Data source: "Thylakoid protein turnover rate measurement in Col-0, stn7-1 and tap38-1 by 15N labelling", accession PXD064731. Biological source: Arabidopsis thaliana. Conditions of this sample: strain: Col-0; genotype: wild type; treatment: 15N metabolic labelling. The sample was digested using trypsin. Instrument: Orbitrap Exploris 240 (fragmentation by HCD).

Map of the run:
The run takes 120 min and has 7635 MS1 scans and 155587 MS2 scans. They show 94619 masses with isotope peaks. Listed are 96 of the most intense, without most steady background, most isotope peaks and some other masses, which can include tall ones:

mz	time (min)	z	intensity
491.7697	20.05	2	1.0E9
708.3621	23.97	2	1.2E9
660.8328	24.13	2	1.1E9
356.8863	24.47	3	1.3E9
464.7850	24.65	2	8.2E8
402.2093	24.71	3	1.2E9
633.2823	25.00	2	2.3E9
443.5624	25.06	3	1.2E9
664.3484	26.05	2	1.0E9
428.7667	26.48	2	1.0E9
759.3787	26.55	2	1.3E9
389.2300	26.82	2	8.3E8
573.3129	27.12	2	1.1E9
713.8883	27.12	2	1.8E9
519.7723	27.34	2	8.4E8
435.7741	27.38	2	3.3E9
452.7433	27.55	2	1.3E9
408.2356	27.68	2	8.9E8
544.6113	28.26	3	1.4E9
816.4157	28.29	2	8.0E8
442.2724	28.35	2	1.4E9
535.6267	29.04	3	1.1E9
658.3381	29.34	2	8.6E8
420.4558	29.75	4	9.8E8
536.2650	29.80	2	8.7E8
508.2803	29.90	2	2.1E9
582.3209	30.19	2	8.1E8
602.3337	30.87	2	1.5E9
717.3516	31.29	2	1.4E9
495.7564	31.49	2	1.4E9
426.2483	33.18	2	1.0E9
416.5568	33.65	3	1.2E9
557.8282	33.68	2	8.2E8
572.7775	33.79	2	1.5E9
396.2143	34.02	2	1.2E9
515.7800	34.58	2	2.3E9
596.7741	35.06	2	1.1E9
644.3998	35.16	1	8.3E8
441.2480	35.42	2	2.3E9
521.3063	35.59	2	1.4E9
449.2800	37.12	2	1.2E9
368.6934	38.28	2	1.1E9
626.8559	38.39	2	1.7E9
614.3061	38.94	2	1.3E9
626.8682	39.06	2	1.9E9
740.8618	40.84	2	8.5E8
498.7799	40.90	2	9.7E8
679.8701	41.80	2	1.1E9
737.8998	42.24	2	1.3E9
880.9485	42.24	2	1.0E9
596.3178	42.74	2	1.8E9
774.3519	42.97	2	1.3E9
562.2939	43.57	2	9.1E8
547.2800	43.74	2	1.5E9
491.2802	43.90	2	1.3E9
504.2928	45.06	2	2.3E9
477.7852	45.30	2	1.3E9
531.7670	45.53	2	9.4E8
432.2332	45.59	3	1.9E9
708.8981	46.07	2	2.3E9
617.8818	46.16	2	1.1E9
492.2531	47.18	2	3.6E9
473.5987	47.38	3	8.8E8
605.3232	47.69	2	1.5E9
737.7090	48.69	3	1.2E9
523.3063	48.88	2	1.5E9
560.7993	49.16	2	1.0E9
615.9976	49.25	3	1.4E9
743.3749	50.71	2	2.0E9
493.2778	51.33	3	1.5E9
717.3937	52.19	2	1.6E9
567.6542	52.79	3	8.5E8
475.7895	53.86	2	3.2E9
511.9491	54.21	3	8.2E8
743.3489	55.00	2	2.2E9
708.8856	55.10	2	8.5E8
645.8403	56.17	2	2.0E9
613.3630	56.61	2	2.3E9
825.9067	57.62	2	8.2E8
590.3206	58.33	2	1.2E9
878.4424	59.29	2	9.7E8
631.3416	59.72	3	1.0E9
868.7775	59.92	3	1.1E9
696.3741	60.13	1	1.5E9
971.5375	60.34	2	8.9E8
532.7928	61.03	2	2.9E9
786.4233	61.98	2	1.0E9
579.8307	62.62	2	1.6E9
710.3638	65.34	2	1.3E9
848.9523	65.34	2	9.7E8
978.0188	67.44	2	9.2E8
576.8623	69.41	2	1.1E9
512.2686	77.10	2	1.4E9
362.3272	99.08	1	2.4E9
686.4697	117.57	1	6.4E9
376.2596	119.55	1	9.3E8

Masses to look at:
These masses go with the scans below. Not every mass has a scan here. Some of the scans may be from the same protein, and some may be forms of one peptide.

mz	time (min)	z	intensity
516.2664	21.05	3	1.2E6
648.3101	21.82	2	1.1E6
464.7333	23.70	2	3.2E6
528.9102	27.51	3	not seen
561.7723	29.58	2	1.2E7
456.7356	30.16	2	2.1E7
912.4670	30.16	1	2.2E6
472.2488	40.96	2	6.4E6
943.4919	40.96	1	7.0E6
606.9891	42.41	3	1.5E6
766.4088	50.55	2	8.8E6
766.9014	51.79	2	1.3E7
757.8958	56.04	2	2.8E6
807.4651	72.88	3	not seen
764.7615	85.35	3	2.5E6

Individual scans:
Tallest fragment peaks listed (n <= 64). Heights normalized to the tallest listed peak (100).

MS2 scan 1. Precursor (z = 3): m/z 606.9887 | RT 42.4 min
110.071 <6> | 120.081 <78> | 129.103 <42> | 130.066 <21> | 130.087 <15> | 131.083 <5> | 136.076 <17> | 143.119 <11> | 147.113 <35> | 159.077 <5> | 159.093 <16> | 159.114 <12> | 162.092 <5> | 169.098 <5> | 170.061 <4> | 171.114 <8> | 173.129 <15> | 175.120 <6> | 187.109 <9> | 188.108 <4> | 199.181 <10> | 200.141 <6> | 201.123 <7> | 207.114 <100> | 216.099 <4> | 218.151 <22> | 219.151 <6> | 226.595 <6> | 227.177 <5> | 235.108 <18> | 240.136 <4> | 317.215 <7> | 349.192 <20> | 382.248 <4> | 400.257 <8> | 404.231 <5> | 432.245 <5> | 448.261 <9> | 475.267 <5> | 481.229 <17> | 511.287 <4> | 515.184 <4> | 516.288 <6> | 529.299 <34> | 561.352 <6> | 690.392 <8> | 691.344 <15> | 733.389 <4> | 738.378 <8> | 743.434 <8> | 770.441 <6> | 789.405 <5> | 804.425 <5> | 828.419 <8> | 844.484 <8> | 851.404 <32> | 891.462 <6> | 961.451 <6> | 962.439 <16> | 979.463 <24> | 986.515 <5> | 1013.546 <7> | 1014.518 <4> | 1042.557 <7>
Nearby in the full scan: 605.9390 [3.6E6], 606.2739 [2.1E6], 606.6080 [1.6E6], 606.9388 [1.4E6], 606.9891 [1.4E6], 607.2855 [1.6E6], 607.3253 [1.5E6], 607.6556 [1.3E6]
Matched peaks: y1 147.113; y3 317.215; y3 2+ 159.114; y4 432.245; y5 529.299; y7 743.434; y8 844.484; b2 159.077; b4 400.257; b8 828.419; y1-H2O 129.103; y1-NH3 130.087; b4-H2O 382.248; a2 131.083; immonium F 120.081
Matches: {"ASKLPESDFTTLPN(deam)GLK": 0.98}
Source protein: Peptidyl-prolyl cis-trans isomerase FKBP16-4, chloroplastic (FKBP16-4, Q9SR70)

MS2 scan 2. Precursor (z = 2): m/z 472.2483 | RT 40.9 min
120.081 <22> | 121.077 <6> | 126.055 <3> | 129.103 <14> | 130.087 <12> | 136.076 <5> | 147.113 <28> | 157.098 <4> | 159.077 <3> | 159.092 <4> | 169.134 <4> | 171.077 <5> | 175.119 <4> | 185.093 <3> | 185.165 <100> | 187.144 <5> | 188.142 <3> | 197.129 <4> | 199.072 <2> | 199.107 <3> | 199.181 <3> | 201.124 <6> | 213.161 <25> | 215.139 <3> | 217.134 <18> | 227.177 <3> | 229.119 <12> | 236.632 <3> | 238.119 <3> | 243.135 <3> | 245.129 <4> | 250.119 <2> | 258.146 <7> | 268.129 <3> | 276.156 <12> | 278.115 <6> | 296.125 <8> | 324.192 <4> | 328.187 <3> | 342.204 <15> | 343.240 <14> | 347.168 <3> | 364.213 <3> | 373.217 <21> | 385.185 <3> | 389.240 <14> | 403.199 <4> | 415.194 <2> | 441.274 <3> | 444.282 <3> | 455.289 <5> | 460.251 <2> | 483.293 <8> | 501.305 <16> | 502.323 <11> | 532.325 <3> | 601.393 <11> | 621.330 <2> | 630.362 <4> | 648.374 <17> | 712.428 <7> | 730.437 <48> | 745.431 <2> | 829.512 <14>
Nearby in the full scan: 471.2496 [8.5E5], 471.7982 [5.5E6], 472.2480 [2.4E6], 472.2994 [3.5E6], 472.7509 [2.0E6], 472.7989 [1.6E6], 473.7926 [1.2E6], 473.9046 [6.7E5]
Matched peaks: y1 147.113; y3 343.240; y4 444.282; y5 501.305; y6 648.374; y7 745.431; y7 2+ 373.217; b2 199.072; b3 296.125; y1-H2O 129.103; y1-NH3 130.087; y5-H2O 483.293; y6-H2O 630.362; y7-H2O 2+ 364.213; b3-H2O 278.115; a2 171.077; a3 268.129; int PFGT 403.199; immonium F 120.081
Matches: {"(pyro)-QSPFGTPVK": 0.99}
Source protein: Peptidyl-prolyl cis-trans isomerase FKBP16-4, chloroplastic (FKBP16-4, Q9SR70)
Further peaks fit a co-eluting peptide: LVEVLLEK, charge 2, m/z 471.80; its peaks: b2 213.161; y2 276.156; b3 342.204; y3 389.240; b4 441.274; y4 502.323; y5 601.393; y6 730.437

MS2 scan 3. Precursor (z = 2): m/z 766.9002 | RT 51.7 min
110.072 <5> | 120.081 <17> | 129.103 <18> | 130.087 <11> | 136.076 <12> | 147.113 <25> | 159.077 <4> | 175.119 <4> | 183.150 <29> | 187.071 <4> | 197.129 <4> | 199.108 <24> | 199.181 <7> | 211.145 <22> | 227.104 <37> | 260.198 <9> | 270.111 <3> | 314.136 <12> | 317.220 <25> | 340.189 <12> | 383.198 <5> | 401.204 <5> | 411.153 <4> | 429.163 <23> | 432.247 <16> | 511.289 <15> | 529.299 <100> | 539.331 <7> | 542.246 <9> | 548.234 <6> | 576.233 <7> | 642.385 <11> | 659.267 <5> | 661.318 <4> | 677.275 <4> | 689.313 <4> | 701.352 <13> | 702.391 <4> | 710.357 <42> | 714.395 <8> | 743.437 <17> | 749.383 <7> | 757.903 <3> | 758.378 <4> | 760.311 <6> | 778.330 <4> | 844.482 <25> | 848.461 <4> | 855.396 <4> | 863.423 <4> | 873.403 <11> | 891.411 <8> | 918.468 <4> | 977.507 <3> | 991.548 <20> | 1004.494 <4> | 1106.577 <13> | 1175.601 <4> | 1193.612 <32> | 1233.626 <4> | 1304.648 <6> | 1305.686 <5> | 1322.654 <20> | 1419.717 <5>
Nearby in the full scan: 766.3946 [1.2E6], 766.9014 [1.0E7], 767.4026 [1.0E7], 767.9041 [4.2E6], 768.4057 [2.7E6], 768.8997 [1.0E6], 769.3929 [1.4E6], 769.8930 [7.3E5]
Against scan 1, the neutral mass is about 286.16 Da lighter. The peaks in common include scan 1's y1, y3, y4, y5, y7 and y8.
Matched peaks: y1 147.113; y2 260.198; y3 317.220; y4 432.247; y5 529.299; y6 642.385; y7 743.437; y8 844.482; y9 991.548; y10 1106.577; y11 1193.612; y12 1322.654; y13 1419.717; y13 2+ 710.357; b2 211.145; b3 340.189; b5 542.246; b6 689.313; b8 891.411; b9 1004.494; y1-H2O 129.103; y1-NH3 130.087; y11-H2O 1175.601; y12-H2O 1304.648; y13-H2O 2+ 701.352; b8-H2O 873.403; a2 183.150; a6 661.318; a8 863.423; prec-H2O 2+ 757.903; prec-NH3 2+ 758.378; int PE-CO 199.108; int PE 227.104; int PN(deam)G 270.111; int PES 314.136; int PESD 429.163; int PESDF 576.233; immonium F 120.081
Matches: {"LPESDFTTLPN(deam)GLK": 0.99}
Source protein: Peptidyl-prolyl cis-trans isomerase FKBP16-4, chloroplastic (FKBP16-4, Q9SR70)

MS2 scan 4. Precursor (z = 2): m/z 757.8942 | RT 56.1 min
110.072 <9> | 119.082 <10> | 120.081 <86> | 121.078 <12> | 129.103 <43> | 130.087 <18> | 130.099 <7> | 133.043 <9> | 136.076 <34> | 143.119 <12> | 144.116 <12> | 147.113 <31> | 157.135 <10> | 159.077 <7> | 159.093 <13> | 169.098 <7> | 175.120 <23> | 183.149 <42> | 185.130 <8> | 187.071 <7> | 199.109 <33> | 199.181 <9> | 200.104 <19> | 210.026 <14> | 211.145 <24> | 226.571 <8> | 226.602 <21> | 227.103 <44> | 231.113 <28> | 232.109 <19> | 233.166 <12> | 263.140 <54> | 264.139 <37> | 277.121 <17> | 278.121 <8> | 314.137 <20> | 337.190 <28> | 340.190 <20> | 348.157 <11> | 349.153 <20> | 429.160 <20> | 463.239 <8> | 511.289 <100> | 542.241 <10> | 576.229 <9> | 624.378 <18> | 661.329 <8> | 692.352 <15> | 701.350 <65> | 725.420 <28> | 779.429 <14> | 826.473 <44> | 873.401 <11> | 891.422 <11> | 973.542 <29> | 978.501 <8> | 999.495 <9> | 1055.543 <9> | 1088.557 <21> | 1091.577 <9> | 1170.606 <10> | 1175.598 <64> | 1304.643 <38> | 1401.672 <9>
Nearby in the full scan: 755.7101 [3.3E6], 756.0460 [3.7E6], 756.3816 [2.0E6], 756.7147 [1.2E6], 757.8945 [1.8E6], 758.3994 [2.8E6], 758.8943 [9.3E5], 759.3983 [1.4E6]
Relative to scan 3, this peptide measures about 18.01 Da lighter. Shared peaks include that scan's b2, b3, b5, b8 and y1. Moved by the same mass: scan 3's y5 to 511.289, y6 to 624.378, y7 to 725.420, y8 to 826.473, y9 to 973.542.
Matched peaks: y1 147.113; y5 511.289; y6 624.378; y7 725.420; y8 826.473; y9 973.542; y10 1088.557; y11 1175.598; y12 1304.643; y13 1401.672; y13 2+ 701.350; b2 211.145; b3 340.190; b5 542.241; b8 891.422; y1-H2O 129.103; y1-NH3 130.087; y13-H2O 2+ 692.352; b8-H2O 873.401; a2 183.149; int PE-CO 199.109; int PE 227.103; int PES 314.137; int PESD 429.160; int PESDF 576.229; immonium F 120.081
Matches: {"LPESDFTTLPN(-nh3)GLK": 0.70}
Source protein: Peptidyl-prolyl cis-trans isomerase FKBP16-4, chloroplastic (FKBP16-4, Q9SR70), if the peptide is right

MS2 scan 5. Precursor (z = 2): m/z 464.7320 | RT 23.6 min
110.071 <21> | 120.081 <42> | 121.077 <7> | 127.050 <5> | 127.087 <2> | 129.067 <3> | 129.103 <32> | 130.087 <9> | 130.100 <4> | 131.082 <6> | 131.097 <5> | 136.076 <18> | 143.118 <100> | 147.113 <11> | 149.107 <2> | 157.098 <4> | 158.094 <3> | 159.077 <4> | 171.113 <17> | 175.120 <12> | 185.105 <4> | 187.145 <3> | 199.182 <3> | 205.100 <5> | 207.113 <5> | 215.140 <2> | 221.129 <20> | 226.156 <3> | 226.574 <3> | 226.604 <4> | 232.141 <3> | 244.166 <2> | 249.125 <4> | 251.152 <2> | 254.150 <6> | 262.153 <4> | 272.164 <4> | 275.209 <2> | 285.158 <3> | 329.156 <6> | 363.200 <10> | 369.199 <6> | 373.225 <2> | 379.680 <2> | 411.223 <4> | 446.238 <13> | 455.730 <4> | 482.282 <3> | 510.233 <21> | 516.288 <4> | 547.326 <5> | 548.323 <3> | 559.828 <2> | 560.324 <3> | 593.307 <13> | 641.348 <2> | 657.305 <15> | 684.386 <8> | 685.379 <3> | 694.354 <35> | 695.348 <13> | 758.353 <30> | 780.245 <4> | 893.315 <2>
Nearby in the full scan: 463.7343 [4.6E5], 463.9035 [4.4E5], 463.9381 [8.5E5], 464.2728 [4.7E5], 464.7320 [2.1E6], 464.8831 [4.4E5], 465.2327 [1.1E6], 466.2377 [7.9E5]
Matched peaks: y1 175.120; y2 262.153; y3 363.200; y4 510.233; y5 657.305; y5 2+ 329.156; y6 758.353; y6 2+ 379.680; b2 171.113; b3 272.164; y1-NH3 158.094; y4-CH4SO 446.238; y5-CH4SO 593.307; y6-CH4SO 694.354; b3-H2O 254.150; a2 143.118; a3 244.166; prec-H2O 2+ 455.730; int IT-CO 187.145; int IT 215.140; int TF-CO 221.129; int TF 249.125; immonium F 120.081
Matches: {"GITFM(ox)TSR": 0.99}
Source protein: Peptidyl-prolyl cis-trans isomerase FKBP16-4, chloroplastic (FKBP16-4, Q9SR70)

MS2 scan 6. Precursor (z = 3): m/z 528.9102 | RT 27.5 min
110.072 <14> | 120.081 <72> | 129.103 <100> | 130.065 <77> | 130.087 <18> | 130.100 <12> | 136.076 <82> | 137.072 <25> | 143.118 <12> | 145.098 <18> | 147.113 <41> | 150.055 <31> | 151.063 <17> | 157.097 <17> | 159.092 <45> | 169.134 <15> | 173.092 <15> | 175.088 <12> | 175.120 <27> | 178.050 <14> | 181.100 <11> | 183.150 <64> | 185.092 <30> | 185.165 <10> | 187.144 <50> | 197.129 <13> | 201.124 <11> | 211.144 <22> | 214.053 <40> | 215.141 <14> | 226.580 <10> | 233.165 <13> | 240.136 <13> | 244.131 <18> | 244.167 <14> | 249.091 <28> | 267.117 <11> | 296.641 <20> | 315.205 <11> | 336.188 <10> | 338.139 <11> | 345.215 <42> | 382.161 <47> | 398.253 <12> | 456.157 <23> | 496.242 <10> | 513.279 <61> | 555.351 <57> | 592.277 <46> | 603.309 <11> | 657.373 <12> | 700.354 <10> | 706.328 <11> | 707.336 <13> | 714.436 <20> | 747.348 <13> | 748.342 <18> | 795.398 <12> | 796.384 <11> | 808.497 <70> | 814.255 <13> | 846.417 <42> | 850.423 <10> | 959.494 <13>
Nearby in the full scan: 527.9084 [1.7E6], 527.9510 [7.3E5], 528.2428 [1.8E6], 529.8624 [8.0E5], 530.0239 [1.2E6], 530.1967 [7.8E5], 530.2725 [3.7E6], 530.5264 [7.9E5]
Matched peaks: nothing assigned
Matches: not identified

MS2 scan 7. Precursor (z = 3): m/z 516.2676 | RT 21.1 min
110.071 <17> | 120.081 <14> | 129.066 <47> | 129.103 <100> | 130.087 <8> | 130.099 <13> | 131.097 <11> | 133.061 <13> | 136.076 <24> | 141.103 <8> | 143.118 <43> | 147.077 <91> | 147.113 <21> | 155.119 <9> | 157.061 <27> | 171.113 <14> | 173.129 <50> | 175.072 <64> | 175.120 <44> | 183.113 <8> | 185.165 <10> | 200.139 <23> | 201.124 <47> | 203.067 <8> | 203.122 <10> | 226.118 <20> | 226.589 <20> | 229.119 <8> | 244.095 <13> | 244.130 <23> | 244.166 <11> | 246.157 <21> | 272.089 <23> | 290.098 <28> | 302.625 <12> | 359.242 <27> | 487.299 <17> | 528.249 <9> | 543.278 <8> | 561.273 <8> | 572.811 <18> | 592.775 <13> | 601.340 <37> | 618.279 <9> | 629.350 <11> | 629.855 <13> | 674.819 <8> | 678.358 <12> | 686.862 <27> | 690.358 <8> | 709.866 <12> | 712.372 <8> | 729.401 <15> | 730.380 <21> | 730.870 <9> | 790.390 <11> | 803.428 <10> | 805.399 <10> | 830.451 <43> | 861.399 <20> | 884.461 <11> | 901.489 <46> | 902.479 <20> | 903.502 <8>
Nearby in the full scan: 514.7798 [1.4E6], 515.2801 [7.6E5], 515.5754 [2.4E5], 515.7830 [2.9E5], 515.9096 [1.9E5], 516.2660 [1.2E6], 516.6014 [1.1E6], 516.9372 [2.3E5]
Matched peaks: y1 147.113; y10 2+ 572.811; y12 2+ 686.862; y13 2+ 730.380; b2 175.072; y1-H2O 129.103; y1-NH3 130.087; b2-H2O 157.061; a2 147.077; immonium H 110.071; immonium F 120.081
Matches: {"SSLDFEEAGHTLLK": 0.60}
Source protein: MI domain-containing protein (AXX17_At1g46600, A0A178WLS0), if the peptide is right

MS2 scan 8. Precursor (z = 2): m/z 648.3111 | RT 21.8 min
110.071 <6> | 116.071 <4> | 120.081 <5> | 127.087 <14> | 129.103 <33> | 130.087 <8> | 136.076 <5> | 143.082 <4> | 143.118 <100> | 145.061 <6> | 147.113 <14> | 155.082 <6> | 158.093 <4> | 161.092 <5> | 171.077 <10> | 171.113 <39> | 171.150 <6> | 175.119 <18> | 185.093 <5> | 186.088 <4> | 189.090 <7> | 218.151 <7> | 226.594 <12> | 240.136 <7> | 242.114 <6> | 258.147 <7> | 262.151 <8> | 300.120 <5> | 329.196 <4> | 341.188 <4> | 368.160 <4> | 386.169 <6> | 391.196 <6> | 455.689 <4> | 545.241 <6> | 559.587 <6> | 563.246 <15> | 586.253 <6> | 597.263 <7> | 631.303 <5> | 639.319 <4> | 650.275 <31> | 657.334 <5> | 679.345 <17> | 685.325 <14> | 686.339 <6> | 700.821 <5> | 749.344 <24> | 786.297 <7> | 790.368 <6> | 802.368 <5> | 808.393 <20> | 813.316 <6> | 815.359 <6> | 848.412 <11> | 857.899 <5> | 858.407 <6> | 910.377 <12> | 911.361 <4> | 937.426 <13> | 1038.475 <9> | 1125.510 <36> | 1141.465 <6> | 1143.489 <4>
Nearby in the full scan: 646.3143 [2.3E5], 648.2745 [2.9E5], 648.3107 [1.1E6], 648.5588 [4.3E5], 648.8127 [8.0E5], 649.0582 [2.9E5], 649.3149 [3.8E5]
Matched peaks: y1 147.113; y2 218.151; y6 679.345; y7 808.393; y8 937.426; y9 1038.475; y10 1125.510; b2 171.113; b3 258.147; y1-H2O 129.103; y1-NH3 130.087; y7-H2O 790.368; b3-H2O 240.136; b4-H2O 341.188; a2 143.118; int ST-CO 161.092; int ST-H2O 171.077; int ST 189.090; immonium F 120.081
Matches: {"AVSTEEGEQFAK": 0.99}
Source protein: Ras-related protein RABB1c (RABB1C, P92963)

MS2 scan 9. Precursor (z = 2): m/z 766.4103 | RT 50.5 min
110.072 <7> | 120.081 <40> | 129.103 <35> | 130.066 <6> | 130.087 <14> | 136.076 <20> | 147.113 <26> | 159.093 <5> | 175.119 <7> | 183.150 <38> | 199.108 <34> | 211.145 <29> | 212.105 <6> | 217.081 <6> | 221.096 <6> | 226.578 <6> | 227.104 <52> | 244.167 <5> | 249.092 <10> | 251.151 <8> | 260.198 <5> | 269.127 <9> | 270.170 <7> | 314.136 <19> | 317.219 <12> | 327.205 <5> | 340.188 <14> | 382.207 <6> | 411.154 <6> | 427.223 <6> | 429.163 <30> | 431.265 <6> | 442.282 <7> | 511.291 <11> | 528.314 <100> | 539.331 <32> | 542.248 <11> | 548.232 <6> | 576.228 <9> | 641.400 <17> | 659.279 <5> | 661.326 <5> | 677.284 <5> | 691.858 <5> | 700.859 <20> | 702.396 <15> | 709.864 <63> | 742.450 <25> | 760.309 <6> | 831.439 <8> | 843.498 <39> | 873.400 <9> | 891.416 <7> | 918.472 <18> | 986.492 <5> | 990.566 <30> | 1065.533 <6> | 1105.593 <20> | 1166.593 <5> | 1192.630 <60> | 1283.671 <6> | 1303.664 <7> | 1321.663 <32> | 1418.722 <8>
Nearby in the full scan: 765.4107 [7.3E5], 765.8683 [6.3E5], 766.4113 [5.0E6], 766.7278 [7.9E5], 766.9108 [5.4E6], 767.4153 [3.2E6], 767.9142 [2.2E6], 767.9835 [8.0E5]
Against scan 3, this peptide measures about 0.98 Da lighter. Shared peaks include scan 3's b2, b3, b5, b8, y1, y2 and y3. Moved by the same mass: scan 3's y4 to 431.265, y5 to 528.314, y6 to 641.400, y7 to 742.450, y8 to 843.498.
Matched peaks: y1 147.113; y2 260.198; y3 317.219; y4 431.265; y5 528.314; y6 641.400; y7 742.450; y8 843.498; y9 990.566; y10 1105.593; y11 1192.630; y12 1321.663; y13 1418.722; y13 2+ 709.864; b2 211.145; b3 340.188; b4 427.223; b5 542.248; b8 891.416; y1-H2O 129.103; y1-NH3 130.087; y5-NH3 511.291; y12-H2O 1303.664; y13-H2O 2+ 700.859; b8-H2O 873.400; b9-H2O 986.492; a2 183.150; int PE-CO 199.108; int PN 212.105; int ES 217.081; int PE 227.104; int PNG 269.127; int PES 314.136; int LPNG 382.207; int PESD 429.163; int PESDF 576.228; int PESDFT 677.284; immonium F 120.081
Matches: {"LPESDFTTLPNGLK": 0.99}
Source protein: Peptidyl-prolyl cis-trans isomerase FKBP16-4, chloroplastic (FKBP16-4, Q9SR70)
Further peaks fit a co-eluting peptide: M(ox)TPTKPMVVETFSEYPPLGR, charge 3, m/z 766.06; its peaks: y1 175.119; b2 249.092; y4 442.282; y5 539.331; y6 702.396; y7 831.439; y8 918.472; y10 1166.593

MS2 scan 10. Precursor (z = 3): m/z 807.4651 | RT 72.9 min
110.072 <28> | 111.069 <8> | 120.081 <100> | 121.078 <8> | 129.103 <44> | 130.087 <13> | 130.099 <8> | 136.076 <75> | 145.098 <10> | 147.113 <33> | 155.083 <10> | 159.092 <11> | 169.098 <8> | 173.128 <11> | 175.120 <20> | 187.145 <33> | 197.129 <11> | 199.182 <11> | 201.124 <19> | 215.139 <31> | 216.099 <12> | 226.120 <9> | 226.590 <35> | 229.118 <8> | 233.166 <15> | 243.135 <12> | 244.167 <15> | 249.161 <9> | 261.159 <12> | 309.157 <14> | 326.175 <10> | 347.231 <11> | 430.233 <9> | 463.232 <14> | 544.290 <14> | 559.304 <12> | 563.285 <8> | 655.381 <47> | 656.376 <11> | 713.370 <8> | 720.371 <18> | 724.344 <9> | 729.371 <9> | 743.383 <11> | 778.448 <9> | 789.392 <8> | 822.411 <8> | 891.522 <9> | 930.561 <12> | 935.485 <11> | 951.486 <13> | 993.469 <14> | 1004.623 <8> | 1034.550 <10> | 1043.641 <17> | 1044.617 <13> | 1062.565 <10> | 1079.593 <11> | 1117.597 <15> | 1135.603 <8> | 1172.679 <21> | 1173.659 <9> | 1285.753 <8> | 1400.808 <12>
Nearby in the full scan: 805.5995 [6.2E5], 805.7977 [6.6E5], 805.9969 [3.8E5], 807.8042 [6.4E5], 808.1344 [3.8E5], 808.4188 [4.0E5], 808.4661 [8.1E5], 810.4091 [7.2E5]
Matched peaks: y1 147.113; y3 347.231; y8 930.561; y9 1043.641; y10 1172.679; y11 1285.753; b6 655.381; b10 1034.550; b11 1135.603; y1-H2O 129.103; y1-NH3 130.087; b2-NH3 169.098; b11-H2O 1117.597; b11-H2O 2+ 559.304; int PPN 309.157
Matches: {"KGVQEIPPNATIELDIELLSIK": 0.90}
Source protein: Peptidyl-prolyl cis-trans isomerase FKBP16-4, chloroplastic (FKBP16-4, Q9SR70)

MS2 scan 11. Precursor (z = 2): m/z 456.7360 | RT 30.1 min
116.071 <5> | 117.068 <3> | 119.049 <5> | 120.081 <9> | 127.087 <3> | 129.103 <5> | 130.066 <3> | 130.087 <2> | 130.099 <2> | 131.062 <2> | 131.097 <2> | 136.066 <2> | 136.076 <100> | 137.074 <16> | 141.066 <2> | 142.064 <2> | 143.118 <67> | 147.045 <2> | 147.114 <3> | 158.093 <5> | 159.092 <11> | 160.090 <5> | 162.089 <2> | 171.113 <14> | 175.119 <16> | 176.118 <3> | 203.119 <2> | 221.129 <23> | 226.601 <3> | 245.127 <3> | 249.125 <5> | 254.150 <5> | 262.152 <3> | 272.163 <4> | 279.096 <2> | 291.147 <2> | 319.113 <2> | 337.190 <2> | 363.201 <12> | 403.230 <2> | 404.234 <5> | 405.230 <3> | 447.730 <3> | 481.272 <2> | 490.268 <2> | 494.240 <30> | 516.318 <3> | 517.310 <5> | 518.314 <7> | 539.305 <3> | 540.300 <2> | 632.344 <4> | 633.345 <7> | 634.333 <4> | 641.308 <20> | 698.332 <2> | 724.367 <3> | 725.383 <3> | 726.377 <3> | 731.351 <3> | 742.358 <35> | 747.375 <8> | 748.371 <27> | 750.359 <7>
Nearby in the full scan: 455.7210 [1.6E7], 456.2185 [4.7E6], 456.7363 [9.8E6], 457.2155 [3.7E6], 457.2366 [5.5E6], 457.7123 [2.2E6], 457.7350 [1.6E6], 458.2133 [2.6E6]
Compared with scan 5, the neutral mass is about 15.99 Da lighter. Recurring here: scan 5's b2, b3, y1, y2 and y3. Moved by the same mass: that scan's y4 to 494.240, y5 to 641.308, y6 to 742.358.
Matched peaks: y1 175.119; y2 262.152; y3 363.201; y4 494.240; y5 641.308; y6 742.358; b2 171.113; b3 272.163; y1-NH3 158.093; y2-NH3 245.127; b3-H2O 254.150; a2 143.118; prec-H2O 2+ 447.730; int TF-CO 221.129; int TF 249.125; immonium F 120.081
Matches: {"GITFMTSR": 0.99}
Source protein: Peptidyl-prolyl cis-trans isomerase FKBP16-4, chloroplastic (FKBP16-4, Q9SR70)

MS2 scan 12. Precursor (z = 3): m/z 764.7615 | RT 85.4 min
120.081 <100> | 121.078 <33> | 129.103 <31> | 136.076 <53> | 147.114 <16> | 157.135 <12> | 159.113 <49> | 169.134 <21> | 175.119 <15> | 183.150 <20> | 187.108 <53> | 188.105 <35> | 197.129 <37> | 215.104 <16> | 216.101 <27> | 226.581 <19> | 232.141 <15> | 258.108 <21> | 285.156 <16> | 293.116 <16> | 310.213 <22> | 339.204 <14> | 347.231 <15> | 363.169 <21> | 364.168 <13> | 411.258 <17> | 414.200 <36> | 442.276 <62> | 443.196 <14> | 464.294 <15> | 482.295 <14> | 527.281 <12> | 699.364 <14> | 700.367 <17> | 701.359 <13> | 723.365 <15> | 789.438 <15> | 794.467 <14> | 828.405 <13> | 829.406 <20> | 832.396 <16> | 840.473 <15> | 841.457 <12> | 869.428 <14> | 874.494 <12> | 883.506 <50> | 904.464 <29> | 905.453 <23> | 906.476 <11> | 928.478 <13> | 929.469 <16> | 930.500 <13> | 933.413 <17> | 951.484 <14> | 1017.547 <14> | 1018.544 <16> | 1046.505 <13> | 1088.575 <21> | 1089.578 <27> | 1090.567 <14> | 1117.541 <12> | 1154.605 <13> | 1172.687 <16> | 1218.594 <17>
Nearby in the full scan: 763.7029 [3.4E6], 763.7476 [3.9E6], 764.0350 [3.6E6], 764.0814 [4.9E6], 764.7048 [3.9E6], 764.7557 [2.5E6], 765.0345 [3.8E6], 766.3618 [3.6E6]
Against scan 10, this peptide measures about 128.11 Da lighter. Recurring here: that scan's y1, y3 and y10. Moved by the same mass: that scan's b6 to 527.281 (b5 here).
Matched peaks: y1 147.114; y3 347.231; y10 1172.687; y16 2+ 883.506; b3 285.156; b4 414.200; b5 527.281; b9 906.476; y16-H2O 2+ 874.494; a2 129.103
Matches: {"GVQEIPPNATIELDIELLSIK": 0.90}
Source protein: Peptidyl-prolyl cis-trans isomerase FKBP16-4, chloroplastic (FKBP16-4, Q9SR70)
Further peaks fit a co-eluting peptide: SVYEPLQTGLIAIDSM(ox)IPIGR, charge 3, m/z 763.75; its peaks: y1 175.119; b2 187.108; y2 232.141; y7 789.438; y8 904.464; y9 1017.547; b10 1088.575

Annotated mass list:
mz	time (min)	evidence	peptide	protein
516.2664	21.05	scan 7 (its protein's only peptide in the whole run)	SSLDFEEAGHTLLK (uncertain)	MI domain-containing protein (A0A178WLS0), if the peptide is right (rests on one peptide)
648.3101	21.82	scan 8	AVSTEEGEQFAK	RABB1C
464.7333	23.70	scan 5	GITFM(ox)TSR	FKBP16-4
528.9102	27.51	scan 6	unknown	-
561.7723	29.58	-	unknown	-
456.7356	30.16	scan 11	GITFMTSR	FKBP16-4
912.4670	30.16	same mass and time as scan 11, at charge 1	GITFMTSR	FKBP16-4
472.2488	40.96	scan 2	(pyro)-QSPFGTPVK	FKBP16-4
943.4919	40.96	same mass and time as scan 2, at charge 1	(pyro)-QSPFGTPVK	FKBP16-4
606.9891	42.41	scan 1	ASKLPESDFTTLPN(deam)GLK	FKBP16-4
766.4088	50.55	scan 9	LPESDFTTLPNGLK	FKBP16-4
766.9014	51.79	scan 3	LPESDFTTLPN(deam)GLK	FKBP16-4
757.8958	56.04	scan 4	LPESDFTTLPN(-nh3)GLK (uncertain)	FKBP16-4, if the peptide is right
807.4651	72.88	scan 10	KGVQEIPPNATIELDIELLSIK	FKBP16-4
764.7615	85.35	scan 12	GVQEIPPNATIELDIELLSIK	FKBP16-4

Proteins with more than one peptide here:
- Scans 1, 2, 3, 5, 9, 10, 11 and 12: 6 peptides of Peptidyl-prolyl cis-trans isomerase FKBP16-4, chloroplastic (FKBP16-4, Q9SR70). These scans cover residues 92-108, 136-143 and 196-226 of its 230 residues. Scan 4 may belong here too.